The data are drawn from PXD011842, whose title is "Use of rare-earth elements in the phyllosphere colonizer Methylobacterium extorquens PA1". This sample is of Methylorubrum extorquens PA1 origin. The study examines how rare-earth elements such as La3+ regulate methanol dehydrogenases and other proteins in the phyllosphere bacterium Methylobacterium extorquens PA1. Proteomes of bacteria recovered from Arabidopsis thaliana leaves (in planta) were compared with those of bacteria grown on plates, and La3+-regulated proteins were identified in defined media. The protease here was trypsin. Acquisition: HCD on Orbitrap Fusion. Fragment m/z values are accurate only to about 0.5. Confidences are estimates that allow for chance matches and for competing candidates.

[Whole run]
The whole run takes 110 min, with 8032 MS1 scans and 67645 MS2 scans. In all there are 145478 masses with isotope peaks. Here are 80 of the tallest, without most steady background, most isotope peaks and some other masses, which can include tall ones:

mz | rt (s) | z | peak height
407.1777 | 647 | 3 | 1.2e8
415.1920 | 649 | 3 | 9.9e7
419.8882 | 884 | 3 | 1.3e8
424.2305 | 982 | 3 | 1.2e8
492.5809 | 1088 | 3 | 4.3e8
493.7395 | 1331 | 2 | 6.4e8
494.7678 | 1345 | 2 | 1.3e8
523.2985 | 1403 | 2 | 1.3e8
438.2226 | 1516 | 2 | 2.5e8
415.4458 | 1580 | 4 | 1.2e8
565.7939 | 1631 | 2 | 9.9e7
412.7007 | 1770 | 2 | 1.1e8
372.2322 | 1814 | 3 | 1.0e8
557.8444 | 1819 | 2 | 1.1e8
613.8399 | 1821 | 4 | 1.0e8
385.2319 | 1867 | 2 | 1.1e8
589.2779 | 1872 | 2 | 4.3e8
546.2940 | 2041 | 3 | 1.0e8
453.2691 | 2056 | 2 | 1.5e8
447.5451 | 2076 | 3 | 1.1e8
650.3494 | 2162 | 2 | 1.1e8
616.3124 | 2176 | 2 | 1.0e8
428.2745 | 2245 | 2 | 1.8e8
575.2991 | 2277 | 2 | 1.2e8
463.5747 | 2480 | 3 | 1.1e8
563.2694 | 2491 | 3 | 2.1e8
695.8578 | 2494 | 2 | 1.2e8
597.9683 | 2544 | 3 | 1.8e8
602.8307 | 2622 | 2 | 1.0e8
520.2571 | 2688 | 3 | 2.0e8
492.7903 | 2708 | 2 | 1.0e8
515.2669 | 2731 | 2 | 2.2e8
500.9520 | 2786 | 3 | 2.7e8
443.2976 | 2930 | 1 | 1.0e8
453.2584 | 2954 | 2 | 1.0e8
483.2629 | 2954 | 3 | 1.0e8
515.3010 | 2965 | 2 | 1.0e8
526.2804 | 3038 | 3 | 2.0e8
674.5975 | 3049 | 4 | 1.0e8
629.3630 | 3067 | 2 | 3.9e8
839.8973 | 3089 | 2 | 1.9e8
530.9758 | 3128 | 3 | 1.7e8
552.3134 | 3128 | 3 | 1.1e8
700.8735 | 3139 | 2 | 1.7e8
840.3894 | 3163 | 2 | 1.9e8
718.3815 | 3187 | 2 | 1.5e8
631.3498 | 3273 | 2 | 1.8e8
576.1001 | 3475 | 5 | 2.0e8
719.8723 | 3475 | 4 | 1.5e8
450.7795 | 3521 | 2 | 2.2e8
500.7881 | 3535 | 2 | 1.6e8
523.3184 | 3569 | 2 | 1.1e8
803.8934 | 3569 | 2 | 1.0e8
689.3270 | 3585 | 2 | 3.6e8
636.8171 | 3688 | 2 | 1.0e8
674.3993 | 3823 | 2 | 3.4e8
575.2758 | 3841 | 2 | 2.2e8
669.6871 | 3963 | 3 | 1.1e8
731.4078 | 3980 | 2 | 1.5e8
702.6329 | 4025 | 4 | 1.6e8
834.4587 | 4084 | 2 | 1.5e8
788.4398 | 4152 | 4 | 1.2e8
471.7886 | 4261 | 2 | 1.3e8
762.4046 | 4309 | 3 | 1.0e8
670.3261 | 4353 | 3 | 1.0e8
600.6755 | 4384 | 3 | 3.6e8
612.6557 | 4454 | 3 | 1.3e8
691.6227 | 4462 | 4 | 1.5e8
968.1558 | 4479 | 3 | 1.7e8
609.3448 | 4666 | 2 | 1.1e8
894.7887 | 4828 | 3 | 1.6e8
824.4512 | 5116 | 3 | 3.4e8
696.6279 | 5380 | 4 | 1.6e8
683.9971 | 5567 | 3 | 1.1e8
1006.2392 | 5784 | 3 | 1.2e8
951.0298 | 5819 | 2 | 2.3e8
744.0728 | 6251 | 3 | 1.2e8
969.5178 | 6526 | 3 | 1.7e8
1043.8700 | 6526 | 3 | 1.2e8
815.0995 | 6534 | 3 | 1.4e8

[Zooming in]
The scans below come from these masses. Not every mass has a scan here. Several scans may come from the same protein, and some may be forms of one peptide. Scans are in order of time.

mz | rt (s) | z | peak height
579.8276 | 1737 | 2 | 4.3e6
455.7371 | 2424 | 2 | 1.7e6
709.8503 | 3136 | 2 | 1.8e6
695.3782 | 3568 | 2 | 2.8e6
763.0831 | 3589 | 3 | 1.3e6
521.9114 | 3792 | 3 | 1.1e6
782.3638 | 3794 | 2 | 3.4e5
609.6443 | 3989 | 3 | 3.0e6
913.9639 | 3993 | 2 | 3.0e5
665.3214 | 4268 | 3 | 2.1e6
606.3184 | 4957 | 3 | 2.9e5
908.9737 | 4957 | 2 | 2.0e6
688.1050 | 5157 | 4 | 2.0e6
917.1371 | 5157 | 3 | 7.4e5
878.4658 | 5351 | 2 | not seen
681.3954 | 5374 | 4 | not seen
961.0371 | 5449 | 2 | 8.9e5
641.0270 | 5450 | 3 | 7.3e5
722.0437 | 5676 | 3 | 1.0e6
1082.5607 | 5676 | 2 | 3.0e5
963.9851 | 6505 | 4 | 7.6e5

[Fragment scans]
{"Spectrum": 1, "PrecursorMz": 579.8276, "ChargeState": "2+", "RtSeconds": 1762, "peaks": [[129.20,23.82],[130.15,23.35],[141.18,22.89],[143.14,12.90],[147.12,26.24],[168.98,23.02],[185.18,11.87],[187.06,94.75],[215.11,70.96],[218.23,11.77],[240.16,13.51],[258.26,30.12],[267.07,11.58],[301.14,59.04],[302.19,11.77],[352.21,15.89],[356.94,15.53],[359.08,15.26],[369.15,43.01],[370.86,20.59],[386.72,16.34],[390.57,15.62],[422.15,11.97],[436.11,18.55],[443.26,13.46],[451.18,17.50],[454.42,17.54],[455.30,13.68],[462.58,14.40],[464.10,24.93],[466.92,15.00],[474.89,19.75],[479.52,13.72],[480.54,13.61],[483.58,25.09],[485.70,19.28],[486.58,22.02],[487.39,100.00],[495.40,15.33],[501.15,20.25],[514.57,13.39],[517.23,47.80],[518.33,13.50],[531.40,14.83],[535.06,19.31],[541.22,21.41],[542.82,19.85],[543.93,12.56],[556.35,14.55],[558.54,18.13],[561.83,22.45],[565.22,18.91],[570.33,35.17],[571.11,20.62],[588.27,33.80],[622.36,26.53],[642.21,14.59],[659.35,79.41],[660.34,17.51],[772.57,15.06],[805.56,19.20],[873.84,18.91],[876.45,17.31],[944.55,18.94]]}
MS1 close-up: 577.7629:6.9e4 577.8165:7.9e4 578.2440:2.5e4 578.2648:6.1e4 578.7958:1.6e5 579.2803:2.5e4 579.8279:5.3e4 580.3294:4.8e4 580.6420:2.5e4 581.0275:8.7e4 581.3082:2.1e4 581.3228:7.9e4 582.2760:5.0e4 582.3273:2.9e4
Labelled peaks: 147.12 = y1, 517.23 = y5, 588.27 = y6, 659.35 = y7, 386.72 = y8++, 944.55 = y10, 215.11 = b2, 369.15 = b4-H2O, 187.06 = a2, 258.26 = a3, 570.33 = prec-H2O++, 518.33 = y5 iso1, 660.34 = y7 iso1
Possible sequences:
1) TLATIAAGGQQK: 99%
Source protein: Acetylornithine aminotransferase (argD, A0A2N9AL58, Methylorubrum extorquens)

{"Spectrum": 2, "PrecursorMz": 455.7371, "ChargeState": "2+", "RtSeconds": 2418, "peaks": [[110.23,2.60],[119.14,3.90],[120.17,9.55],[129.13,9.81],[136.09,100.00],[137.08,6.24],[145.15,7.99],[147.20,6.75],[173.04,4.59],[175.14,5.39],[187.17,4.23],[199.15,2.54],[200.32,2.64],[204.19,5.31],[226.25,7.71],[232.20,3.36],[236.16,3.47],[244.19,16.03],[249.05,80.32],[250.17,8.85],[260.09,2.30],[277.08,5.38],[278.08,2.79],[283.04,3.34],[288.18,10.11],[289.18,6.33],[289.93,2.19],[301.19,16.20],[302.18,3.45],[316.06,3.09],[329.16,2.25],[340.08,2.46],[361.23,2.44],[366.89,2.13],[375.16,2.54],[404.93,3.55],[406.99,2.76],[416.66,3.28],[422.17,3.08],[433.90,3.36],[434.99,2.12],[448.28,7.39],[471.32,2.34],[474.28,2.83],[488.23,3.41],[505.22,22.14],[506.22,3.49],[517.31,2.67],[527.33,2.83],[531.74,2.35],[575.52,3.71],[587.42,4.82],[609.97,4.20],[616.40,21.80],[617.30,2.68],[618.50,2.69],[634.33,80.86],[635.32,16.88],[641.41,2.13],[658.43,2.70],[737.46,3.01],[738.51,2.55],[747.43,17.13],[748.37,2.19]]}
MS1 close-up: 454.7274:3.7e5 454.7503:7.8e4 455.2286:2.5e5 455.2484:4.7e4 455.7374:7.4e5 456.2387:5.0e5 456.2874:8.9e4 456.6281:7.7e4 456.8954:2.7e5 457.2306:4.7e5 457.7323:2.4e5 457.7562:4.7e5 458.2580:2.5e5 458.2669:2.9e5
Labelled peaks: 147.20 = y1, 244.19 = y2, 301.19 = y3, 448.28 = y4, 505.22 = y5, 634.33 = y6, 747.43 = y7, 277.08 = b2, 129.13 = y1-H2O, 488.23 = y5-NH3, 616.40 = y6-H2O, 249.05 = a2, 120.17 = imm. F, 506.22 = y5 iso1, 635.32 = y6 iso1, 748.37 = y7 iso1
Possible sequences:
1) YIEGFGPK: 99%
Source protein: Acetylornithine aminotransferase (argD, A0A2N9AL58, Methylorubrum extorquens)

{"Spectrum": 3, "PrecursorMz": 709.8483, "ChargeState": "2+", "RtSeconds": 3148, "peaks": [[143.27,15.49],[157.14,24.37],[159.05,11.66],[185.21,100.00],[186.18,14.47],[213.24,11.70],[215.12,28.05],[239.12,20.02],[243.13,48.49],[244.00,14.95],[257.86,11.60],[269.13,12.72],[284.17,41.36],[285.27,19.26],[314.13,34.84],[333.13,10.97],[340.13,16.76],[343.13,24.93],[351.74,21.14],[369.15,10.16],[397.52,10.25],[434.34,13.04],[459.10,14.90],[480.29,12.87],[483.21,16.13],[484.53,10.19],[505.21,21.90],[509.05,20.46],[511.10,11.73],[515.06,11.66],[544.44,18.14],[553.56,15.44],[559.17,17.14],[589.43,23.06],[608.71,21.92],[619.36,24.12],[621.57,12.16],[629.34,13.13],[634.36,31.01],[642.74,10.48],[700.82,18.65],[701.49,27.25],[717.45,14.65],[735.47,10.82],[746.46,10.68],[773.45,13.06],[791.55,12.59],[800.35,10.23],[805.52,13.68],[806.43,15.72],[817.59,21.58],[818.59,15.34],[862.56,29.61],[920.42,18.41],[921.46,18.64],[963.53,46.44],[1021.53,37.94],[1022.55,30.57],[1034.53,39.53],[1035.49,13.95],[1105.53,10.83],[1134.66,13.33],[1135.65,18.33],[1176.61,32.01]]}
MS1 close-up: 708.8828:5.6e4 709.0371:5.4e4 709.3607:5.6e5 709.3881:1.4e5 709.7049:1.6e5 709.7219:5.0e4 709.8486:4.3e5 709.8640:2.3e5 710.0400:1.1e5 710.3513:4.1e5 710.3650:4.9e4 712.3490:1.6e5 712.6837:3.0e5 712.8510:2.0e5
Labelled peaks: 434.34 = y3, 505.21 = y4, 634.36 = y5, 862.56 = y7, 963.53 = y8, 1034.53 = y9, 1105.53 = y10, 553.56 = y10++, 1176.61 = y11, 243.13 = b2, 314.13 = b3, 157.14 = y1-H2O, 215.12 = a2, 700.82 = prec-H2O++, 1035.49 = y9 iso1
Possible sequences:
1) LEAAATDLEAQMR: 99%
Source protein: Acetylornithine aminotransferase (argD, A0A2N9AL58, Methylorubrum extorquens)

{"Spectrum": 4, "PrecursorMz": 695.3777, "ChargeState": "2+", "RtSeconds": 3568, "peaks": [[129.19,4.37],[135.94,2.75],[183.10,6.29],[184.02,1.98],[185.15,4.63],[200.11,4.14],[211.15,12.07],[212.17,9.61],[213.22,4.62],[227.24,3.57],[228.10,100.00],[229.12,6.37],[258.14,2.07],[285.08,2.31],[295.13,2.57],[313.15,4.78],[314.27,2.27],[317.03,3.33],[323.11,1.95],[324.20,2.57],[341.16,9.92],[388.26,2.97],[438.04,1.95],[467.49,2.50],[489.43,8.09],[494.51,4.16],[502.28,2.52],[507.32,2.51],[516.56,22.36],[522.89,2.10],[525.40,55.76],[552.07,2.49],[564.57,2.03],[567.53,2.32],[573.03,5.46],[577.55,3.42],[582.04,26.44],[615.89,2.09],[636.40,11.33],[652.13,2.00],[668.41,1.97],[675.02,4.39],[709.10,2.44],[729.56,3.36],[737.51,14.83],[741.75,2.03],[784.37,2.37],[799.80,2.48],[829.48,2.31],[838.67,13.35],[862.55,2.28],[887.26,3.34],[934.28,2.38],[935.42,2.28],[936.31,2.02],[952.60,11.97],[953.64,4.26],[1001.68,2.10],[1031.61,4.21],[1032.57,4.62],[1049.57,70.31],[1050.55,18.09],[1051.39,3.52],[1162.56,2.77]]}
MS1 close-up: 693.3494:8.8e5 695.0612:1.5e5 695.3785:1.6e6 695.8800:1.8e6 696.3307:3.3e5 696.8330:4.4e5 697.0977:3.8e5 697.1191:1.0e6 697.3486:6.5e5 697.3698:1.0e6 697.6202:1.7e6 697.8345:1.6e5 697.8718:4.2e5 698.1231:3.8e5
Labelled peaks: 388.26 = y4, 489.43 = y5, 636.40 = y6, 737.51 = y7, 838.67 = y8, 952.60 = y9, 1049.57 = y10, 525.40 = y10++, 1162.56 = y11, 582.04 = y11++, 228.10 = b2, 341.16 = b3, 1031.61 = y10-H2O, 1032.57 = y10-NH3, 516.56 = y10-H2O++, 211.15 = b2-NH3, 324.20 = b3-NH3, 200.11 = a2, 953.64 = y9 iso1, 1050.55 = y10 iso1
Possible sequences:
1) LNLPNTTFTAAAR: 99%
Source protein: Acetylornithine aminotransferase (argD, A0A2N9AL58, Methylorubrum extorquens)

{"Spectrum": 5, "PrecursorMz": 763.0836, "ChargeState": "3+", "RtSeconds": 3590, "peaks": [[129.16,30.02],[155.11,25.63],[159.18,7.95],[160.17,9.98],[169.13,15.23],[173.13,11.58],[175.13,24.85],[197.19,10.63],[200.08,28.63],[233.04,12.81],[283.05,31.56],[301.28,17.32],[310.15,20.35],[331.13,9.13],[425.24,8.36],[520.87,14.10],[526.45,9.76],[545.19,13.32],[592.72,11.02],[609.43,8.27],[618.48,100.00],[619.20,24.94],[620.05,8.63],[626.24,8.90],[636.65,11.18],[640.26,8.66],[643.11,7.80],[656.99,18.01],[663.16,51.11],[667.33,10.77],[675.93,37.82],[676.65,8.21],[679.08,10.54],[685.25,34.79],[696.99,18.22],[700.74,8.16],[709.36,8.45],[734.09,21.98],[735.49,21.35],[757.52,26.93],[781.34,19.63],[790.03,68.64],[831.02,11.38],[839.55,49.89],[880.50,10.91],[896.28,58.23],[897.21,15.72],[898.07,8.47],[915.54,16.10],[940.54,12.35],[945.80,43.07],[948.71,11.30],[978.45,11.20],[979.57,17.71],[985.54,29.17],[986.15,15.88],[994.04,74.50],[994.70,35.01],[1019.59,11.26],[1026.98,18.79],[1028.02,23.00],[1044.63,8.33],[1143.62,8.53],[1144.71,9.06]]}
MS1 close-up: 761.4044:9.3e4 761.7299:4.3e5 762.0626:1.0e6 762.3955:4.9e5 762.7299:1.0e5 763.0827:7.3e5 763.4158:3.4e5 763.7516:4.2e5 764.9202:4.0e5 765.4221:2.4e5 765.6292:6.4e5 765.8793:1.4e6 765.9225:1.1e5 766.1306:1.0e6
Labelled peaks: 175.13 = y1, 331.13 = y2, 618.48 = y10++, 675.93 = y11++, 790.03 = y13++, 839.55 = y14++, 896.28 = y15++, 945.80 = y16++, 994.04 = y17++, 663.16 = y17+++, 1044.63 = y18++, 696.99 = y18+++, 129.16 = b2, 200.08 = b3, 301.28 = b4, 709.36 = b8, 700.74 = b14++, 283.05 = b4-H2O
Possible sequences:
1) GAATPVLVIDDHPIVLQGC(cam)RR: 99%
Source protein: Two component transcriptional regulator (mxcE, A0A2N9AJF2, Methylorubrum extorquens)

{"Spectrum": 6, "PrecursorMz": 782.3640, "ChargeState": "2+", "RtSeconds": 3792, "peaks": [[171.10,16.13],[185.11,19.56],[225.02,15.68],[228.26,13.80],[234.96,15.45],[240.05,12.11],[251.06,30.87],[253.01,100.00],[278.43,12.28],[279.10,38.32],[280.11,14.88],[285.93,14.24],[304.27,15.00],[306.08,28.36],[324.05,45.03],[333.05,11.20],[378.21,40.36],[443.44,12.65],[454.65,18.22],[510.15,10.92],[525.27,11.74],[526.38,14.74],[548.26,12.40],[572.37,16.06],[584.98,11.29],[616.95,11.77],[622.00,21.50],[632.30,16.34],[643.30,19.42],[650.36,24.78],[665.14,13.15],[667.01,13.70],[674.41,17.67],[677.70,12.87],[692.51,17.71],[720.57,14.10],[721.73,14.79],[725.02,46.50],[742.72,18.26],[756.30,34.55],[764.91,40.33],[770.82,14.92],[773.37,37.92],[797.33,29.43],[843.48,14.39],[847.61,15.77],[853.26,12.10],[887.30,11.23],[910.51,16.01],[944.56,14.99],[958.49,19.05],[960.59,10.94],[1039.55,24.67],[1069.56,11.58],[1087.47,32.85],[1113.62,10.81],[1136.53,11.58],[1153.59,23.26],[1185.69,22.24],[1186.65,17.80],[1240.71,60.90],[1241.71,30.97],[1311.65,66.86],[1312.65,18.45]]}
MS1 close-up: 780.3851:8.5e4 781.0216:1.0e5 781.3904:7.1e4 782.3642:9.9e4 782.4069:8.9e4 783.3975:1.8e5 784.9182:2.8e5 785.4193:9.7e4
Labelled peaks: 304.27 = y2, 650.36 = y5, 797.33 = y6, 910.51 = y7, 1039.55 = y8, 1153.59 = y9, 1240.71 = y10, 1311.65 = y11, 725.02 = y12++, 253.01 = b2, 324.05 = b3, 525.27 = b5, 1113.62 = b10, 632.30 = y5-H2O, 1136.53 = y9-NH3, 306.08 = b3-H2O, 773.37 = prec-H2O++, 1241.71 = y10 iso1, 1312.65 = y11 iso1
Possible sequences:
1) DHASNELFQAFER: 99%
Source protein: Two component transcriptional regulator (mxcE, A0A2N9AJF2, Methylorubrum extorquens)

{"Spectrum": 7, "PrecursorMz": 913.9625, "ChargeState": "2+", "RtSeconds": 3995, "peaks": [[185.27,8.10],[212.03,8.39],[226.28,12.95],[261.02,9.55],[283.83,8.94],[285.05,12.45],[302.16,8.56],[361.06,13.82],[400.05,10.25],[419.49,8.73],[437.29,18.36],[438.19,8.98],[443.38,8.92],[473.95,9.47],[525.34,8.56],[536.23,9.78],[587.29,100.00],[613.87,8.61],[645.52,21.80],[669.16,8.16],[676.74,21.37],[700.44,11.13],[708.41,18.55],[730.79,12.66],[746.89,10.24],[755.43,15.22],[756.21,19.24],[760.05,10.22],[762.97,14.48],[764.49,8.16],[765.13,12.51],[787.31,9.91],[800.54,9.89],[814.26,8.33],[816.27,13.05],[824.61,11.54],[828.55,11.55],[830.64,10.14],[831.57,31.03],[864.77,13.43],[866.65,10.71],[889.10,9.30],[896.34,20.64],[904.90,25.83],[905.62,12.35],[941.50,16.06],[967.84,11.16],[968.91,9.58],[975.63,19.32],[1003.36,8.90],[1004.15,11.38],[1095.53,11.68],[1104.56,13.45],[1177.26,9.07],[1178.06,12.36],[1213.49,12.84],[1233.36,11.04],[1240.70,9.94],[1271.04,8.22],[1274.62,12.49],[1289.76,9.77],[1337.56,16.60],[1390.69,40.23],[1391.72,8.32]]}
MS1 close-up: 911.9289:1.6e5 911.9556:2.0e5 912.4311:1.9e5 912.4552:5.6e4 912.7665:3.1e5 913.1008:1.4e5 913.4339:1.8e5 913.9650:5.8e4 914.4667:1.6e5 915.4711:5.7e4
Labelled peaks: 361.06 = y3, 587.29 = y5, 700.44 = y6, 828.55 = y7, 975.63 = y8, 1289.76 = y11, 645.52 = y11++, 1390.69 = y12, 764.49 = y13++, 437.29 = b3, 1240.70 = b10, 1337.56 = b11, 904.90 = prec-H2O++, 1391.72 = y12 iso1
Possible sequences:
1) LWHTSNLFQIPEGER: 99%
Source protein: Acetylornithine aminotransferase (argD, A0A2N9AL58, Methylorubrum extorquens)

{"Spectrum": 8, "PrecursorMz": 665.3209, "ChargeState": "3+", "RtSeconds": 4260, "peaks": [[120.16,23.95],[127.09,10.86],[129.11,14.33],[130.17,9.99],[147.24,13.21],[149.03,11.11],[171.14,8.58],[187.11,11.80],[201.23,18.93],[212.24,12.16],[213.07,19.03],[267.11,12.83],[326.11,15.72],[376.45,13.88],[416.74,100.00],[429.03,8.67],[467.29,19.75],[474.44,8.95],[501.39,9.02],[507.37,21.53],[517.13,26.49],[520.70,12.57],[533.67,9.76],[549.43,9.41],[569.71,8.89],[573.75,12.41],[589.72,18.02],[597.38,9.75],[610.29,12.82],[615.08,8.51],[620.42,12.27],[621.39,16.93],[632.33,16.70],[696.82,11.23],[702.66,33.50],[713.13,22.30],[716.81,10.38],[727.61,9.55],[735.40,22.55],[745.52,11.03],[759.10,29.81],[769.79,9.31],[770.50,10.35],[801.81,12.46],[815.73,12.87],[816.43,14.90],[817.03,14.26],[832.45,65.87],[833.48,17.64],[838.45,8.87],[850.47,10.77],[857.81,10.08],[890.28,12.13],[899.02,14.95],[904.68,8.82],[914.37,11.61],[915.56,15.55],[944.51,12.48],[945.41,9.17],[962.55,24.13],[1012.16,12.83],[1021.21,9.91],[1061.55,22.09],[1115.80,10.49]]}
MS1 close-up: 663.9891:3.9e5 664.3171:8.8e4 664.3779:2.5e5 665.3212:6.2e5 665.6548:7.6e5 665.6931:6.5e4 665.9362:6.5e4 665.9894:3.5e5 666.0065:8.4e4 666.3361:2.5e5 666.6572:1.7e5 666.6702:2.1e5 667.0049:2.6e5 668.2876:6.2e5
Labelled peaks: 147.24 = y1, 507.37 = y5, 620.42 = y6, 735.40 = y7, 832.45 = y8, 416.74 = y8++, 467.29 = y9++, 517.13 = y10++, 850.47 = y16++, 632.33 = b5, 962.55 = b8, 1061.55 = b9, 129.11 = y1-H2O, 621.39 = b11-H2O++, 267.11 = a2, 120.16 = imm. F, 833.48 = y8 iso1
Possible sequences:
1) FFAHEWSGVTPDIMSAAK: 99%
Source protein: Acetylornithine aminotransferase (argD, A0A2N9AL58, Methylorubrum extorquens)

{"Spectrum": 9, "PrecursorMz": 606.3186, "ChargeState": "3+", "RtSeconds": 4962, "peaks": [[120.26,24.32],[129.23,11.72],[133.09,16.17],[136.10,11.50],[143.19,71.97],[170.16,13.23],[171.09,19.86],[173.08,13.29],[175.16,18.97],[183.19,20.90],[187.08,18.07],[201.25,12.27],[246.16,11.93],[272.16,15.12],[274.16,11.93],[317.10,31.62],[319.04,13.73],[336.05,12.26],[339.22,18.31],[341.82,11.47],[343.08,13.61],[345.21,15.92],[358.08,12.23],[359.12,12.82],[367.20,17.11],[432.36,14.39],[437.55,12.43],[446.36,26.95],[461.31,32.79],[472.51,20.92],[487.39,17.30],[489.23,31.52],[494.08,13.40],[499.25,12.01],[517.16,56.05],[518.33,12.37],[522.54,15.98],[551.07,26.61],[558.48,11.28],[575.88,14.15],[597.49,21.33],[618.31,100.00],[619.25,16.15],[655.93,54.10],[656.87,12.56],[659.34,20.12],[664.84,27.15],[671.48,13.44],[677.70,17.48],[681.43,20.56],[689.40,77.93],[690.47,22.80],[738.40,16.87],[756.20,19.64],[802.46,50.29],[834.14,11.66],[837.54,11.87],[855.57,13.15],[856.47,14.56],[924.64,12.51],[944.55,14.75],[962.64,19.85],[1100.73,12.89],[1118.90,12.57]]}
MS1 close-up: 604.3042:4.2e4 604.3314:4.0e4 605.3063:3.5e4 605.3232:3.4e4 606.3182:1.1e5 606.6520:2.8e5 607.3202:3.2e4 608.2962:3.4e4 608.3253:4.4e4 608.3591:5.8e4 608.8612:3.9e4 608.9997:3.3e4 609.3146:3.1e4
Labelled peaks: 175.16 = y1, 246.16 = y2, 317.10 = y3, 446.36 = y4, 517.16 = y5, 618.31 = y6, 689.40 = y7, 345.21 = y7++, 802.46 = y8, 962.64 = y9, 664.84 = y13++, 171.09 = b2, 489.23 = b6, 756.20 = b9, 855.57 = b10, 655.93 = y13-H2O++, 681.43 = b8-H2O, 143.19 = a2, 499.25 = y5-H2O or b11-H2O++, 738.40 = y14++ or b9-H2O, 120.26 = imm. F, 518.33 = y5 iso1, 619.25 = y6 iso1, 690.47 = y7 iso1
Possible sequences:
1) GIGGGFPLGVC(cam)LATAEAAR: 99%
Source protein: Acetylornithine aminotransferase (argD, A0A2N9AL58, Methylorubrum extorquens)

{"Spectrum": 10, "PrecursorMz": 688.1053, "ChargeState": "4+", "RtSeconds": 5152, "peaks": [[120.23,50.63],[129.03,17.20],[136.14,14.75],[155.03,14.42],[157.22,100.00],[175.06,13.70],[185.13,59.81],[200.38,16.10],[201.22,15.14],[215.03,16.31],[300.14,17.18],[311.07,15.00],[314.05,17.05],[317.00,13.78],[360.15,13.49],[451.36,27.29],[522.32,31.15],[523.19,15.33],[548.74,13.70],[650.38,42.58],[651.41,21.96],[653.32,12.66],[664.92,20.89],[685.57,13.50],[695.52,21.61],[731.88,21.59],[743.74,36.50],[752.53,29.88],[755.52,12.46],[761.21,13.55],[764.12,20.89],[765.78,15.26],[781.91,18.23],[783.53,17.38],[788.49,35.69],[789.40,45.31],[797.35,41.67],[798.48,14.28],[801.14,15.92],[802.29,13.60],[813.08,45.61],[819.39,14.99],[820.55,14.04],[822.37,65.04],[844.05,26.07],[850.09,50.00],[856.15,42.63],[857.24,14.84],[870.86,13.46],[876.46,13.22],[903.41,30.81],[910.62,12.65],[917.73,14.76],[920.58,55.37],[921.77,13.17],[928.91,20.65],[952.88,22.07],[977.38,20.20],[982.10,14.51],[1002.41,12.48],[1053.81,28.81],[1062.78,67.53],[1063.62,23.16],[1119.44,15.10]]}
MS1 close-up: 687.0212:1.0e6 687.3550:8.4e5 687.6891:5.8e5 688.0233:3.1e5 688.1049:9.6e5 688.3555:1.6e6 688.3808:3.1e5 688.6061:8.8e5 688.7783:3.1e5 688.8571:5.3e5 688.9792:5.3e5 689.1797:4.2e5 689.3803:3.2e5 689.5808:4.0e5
Compared with scan 6, the neutral mass is about 1185.68 Da heavier. Shared peaks include scan 6's y5, y6 and y7.
Labelled peaks: 175.06 = y1, 451.36 = y3, 522.32 = y4, 650.38 = y5, 797.35 = y6, 910.62 = y7, 903.41 = y15++, 1062.78 = y18++, 1119.44 = y19++, 789.40 = y21+++, 813.08 = y22+++, 185.13 = b2, 755.52 = b15++, 920.58 = b18++, 977.38 = b19++, 743.74 = b21+++, 157.22 = a2, 856.15 = b17++ or y23+++, 120.23 = imm. F, 136.14 = imm. Y, 798.48 = y6 iso1
Possible sequences:
1) ALEAGALGYVLKDHASNELFQAFER: 99%
Source protein: Two component transcriptional regulator (mxcE, A0A2N9AJF2, Methylorubrum extorquens)

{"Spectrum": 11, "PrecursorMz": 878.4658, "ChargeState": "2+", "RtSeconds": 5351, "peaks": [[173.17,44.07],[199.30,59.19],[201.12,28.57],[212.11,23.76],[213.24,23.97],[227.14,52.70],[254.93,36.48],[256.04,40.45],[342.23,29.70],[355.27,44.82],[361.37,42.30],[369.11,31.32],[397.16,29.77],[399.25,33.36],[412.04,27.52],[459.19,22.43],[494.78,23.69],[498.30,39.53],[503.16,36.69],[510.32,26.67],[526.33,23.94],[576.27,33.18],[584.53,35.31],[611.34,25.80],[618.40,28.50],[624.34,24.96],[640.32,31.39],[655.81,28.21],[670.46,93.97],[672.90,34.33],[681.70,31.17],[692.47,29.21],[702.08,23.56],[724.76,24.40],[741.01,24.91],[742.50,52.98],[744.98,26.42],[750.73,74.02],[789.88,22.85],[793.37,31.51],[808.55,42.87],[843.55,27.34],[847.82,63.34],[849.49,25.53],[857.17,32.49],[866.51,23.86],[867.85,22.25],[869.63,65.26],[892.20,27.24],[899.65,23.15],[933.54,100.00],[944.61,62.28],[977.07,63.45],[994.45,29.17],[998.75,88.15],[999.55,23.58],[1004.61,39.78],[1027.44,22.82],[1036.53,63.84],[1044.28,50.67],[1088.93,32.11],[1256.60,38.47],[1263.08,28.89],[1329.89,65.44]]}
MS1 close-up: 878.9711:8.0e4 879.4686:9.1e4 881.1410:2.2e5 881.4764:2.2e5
Labelled peaks: 361.37 = y3, 670.46 = y6, 899.65 = y8, 1036.53 = y9, 584.53 = y10++, 256.04 = b2, 355.27 = b3, 692.47 = a6 or y12-H2O++, 869.63 = prec-H2O++
Possible sequences:
1) (carb)-VLVFSMHNDPVIVSR: 65%
Source protein: Two component transcriptional regulator (mxcE, A0A2N9AJF2, Methylorubrum extorquens), if the peptide is right

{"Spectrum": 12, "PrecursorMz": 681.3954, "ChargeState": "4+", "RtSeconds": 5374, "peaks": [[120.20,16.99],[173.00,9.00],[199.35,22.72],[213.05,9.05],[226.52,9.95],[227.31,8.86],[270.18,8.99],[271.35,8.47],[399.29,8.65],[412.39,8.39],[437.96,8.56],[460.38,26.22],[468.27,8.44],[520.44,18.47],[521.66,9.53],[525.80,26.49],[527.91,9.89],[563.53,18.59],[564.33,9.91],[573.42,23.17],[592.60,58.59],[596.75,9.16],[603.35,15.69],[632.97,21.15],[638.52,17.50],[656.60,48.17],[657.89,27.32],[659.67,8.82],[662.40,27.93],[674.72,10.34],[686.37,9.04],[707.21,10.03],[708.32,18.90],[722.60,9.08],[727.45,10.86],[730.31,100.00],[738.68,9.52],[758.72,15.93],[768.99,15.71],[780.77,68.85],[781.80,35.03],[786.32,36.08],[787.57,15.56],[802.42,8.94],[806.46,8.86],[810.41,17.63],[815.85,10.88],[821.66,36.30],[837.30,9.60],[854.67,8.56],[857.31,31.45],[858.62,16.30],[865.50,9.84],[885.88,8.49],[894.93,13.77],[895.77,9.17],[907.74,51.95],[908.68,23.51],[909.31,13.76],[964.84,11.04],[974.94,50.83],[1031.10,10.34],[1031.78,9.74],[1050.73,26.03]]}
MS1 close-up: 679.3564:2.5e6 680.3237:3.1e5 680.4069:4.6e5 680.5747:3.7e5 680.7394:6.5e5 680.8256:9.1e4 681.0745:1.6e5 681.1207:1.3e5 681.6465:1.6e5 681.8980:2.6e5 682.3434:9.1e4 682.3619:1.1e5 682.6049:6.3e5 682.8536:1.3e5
Labelled peaks: 592.60 = y12++, 656.60 = y13++, 730.31 = y14++, 780.77 = y15++, 837.30 = y16++, 894.93 = y17++, 974.94 = y18++, 1031.10 = y19++, 786.32 = y22+++, 270.18 = b2, 563.53 = b5, 662.40 = b6, 1050.73 = b9, 632.97 = b11++, 964.84 = y9-H2O, 120.20 = imm. F
Possible sequences:
1) LRPPVVIC(cam)DLTFQGSGLAGLALIRR: 99%
Source protein: Two component transcriptional regulator (mxcE, A0A2N9AJF2, Methylorubrum extorquens)

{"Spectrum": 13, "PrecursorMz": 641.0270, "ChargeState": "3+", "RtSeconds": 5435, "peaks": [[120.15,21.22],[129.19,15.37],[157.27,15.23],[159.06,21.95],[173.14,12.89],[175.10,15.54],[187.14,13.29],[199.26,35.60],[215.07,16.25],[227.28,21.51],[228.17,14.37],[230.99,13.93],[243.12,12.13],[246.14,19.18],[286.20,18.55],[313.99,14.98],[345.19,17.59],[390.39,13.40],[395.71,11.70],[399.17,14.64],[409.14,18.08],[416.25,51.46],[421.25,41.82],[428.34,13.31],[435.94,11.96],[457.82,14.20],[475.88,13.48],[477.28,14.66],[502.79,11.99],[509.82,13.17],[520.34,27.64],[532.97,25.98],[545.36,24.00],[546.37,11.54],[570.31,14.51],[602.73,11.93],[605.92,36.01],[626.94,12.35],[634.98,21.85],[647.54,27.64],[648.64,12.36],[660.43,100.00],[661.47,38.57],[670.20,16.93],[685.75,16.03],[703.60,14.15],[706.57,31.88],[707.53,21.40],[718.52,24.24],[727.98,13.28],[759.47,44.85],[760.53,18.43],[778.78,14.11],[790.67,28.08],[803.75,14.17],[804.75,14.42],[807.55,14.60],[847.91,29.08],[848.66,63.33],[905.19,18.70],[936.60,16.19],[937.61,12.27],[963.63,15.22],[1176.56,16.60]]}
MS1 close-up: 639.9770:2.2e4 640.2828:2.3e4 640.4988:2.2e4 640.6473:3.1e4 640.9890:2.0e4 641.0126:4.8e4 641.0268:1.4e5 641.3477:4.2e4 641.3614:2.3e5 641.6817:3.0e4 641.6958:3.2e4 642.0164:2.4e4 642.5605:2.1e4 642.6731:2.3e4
Labelled peaks: 175.10 = y1, 246.14 = y2, 345.19 = y3, 173.14 = y3++, 416.25 = y4, 545.36 = y5, 660.43 = y6, 759.47 = y7, 847.91 = y16++, 227.28 = b2, 421.25 = b4, 647.54 = b6, 457.82 = b9-H2O++, 199.26 = a2, 546.37 = y5 iso1, 648.64 = b6 iso1, 661.47 = y6 iso1, 760.53 = y7 iso1
Possible sequences:
1) LLPPLIVGETEVDEAVAR: 99%
Source protein: a variant or close relative of Acetylornithine aminotransferase (argD, A0A2N9AL58, Methylorubrum extorquens)

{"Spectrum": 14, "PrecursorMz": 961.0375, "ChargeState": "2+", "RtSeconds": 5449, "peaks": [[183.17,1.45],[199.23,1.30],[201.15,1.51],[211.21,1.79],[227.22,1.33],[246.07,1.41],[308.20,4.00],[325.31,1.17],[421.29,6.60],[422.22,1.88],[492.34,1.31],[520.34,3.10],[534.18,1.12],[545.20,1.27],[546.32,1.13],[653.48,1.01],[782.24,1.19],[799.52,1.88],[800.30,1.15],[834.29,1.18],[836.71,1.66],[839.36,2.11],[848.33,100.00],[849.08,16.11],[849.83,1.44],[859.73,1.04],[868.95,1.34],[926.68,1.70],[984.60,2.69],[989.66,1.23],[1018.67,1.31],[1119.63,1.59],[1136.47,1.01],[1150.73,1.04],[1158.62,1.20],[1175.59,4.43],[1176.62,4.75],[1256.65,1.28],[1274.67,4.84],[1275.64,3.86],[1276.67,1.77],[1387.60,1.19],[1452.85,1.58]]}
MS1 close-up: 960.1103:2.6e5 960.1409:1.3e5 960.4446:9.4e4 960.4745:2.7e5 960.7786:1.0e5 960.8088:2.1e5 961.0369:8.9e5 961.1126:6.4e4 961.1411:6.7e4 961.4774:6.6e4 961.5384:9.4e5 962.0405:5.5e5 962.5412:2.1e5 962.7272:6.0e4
Labelled peaks: 1175.59 = y11, 1274.67 = y12, 848.33 = y16++, 421.29 = b4, 422.22 = b4 iso1, 1275.64 = y12 iso1
Possible sequences:
1) LLPPLIVGETEVDEAVAR: 99%
Source protein: a variant or close relative of Acetylornithine aminotransferase (argD, A0A2N9AL58, Methylorubrum extorquens)

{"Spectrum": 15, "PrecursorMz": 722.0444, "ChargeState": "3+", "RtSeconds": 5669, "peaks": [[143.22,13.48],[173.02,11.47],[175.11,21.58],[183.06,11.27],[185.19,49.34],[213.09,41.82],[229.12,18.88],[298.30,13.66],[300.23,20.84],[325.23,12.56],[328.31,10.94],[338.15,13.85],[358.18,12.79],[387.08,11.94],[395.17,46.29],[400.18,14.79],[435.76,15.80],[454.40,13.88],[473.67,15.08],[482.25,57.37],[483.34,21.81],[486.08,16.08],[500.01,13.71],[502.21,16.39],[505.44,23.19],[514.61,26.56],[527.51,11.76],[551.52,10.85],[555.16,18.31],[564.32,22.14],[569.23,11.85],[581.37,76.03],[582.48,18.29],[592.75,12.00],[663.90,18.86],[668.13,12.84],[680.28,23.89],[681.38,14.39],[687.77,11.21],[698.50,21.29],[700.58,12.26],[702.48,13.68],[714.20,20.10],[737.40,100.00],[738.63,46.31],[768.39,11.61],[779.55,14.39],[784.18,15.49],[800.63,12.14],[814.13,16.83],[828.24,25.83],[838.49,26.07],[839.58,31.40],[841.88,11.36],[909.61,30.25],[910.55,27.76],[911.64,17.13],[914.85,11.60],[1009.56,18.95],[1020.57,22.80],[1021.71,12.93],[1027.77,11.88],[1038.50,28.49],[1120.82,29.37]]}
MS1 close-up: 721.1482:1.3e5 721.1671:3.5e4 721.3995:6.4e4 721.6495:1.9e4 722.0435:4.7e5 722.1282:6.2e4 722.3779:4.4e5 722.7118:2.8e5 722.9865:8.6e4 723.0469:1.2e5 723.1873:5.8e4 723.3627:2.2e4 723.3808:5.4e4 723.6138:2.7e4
Labelled peaks: 175.11 = y1, 338.15 = y2, 395.17 = y3, 482.25 = y4, 581.37 = y5, 680.28 = y6, 737.40 = y7, 838.49 = y8, 909.61 = y9, 1038.50 = y10, 569.23 = y11++, 213.09 = b2, 698.50 = b7, 514.61 = b10++, 663.90 = b13++, 841.88 = b17++, 1009.56 = b10-H2O, 505.44 = b10-H2O++, 185.19 = a2, 483.34 = y4 iso1, 582.48 = y5 iso1
Possible sequences:
1) VLEDAGIETVVEATGVVSGYR: 99%
Source protein: Two component transcriptional regulator (mxcE, A0A2N9AJF2, Methylorubrum extorquens)

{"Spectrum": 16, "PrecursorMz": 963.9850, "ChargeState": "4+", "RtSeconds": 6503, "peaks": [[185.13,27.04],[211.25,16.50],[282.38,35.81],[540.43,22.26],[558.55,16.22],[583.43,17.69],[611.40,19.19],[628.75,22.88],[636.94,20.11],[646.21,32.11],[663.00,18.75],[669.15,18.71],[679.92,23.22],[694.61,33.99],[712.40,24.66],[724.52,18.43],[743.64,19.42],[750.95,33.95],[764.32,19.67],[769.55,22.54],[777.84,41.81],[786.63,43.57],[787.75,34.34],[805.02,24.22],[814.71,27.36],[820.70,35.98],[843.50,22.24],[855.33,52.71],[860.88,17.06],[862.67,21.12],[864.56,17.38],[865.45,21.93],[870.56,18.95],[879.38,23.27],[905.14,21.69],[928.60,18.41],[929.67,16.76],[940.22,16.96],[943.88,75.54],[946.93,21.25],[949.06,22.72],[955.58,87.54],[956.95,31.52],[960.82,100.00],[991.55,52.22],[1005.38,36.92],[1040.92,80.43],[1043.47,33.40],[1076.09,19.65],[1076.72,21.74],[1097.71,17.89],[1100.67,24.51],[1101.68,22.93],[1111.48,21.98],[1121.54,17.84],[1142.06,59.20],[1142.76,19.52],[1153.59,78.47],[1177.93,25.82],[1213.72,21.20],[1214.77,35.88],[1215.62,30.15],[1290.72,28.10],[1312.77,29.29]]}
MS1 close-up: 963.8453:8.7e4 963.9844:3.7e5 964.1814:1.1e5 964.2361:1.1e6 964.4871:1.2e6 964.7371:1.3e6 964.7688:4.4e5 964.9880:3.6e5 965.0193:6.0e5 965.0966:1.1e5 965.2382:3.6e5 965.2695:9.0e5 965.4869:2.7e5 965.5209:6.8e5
Labelled peaks: 540.43 = y4, 611.40 = y5, 724.52 = y6, 928.60 = y8, 1043.47 = y9, 1100.67 = y10, 1213.72 = y11, 1312.77 = y12, 764.32 = y14++, 820.70 = y15++, 1040.92 = y20++, 1076.09 = y21++, 1142.06 = y22++, 855.33 = y25+++, 1290.72 = b14, 646.21 = b14++, 750.95 = b16++, 786.63 = b17++
Possible sequences:
1) GMTAGTHGTTFGGNPLAMAVGNAVLDVVLGDGFLAHVER: 90%
Source protein: Acetylornithine aminotransferase (argD, A0A2N9AL58, Methylorubrum extorquens)

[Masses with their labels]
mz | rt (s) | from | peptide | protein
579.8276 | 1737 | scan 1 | TLATIAAGGQQK | argD
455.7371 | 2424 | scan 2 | YIEGFGPK | argD
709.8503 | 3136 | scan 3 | LEAAATDLEAQMR | argD
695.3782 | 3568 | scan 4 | LNLPNTTFTAAAR | argD
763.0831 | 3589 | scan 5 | GAATPVLVIDDHPIVLQGC(cam)RR | mxcE
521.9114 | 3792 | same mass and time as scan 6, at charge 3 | DHASNELFQAFER | mxcE
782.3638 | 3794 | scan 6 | DHASNELFQAFER | mxcE
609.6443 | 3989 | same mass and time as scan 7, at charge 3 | LWHTSNLFQIPEGER | argD
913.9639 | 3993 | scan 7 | LWHTSNLFQIPEGER | argD
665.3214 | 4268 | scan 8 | FFAHEWSGVTPDIMSAAK | argD
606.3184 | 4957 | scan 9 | GIGGGFPLGVC(cam)LATAEAAR | argD
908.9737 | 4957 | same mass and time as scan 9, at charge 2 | GIGGGFPLGVC(cam)LATAEAAR | argD
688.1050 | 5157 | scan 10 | ALEAGALGYVLKDHASNELFQAFER | mxcE
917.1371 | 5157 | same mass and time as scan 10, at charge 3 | ALEAGALGYVLKDHASNELFQAFER | mxcE
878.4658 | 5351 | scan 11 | (carb)-VLVFSMHNDPVIVSR (uncertain) | mxcE, if the peptide is right
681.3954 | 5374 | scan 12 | LRPPVVIC(cam)DLTFQGSGLAGLALIRR | mxcE
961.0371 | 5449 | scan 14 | LLPPLIVGETEVDEAVAR | a variant or close relative of argD
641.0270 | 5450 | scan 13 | LLPPLIVGETEVDEAVAR | a variant or close relative of argD
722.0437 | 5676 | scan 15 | VLEDAGIETVVEATGVVSGYR | mxcE
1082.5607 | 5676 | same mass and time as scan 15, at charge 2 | VLEDAGIETVVEATGVVSGYR | mxcE
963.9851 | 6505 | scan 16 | GMTAGTHGTTFGGNPLAMAVGNAVLDVVLGDGFLAHVER | argD

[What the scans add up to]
- Scans 1, 2, 3, 4, 7, 8, 9, 13, 14 and 16: 9 peptides of Acetylornithine aminotransferase (argD, A0A2N9AL58, Methylorubrum extorquens) or of its close relatives.
- Scans 5, 6, 10, 12 and 15: 5 peptides of Two component transcriptional regulator (mxcE, A0A2N9AJF2, Methylorubrum extorquens). These scans cover residues 17-58, 63-87 and 112-136 of its 229 residues. Scan 11 may belong here too.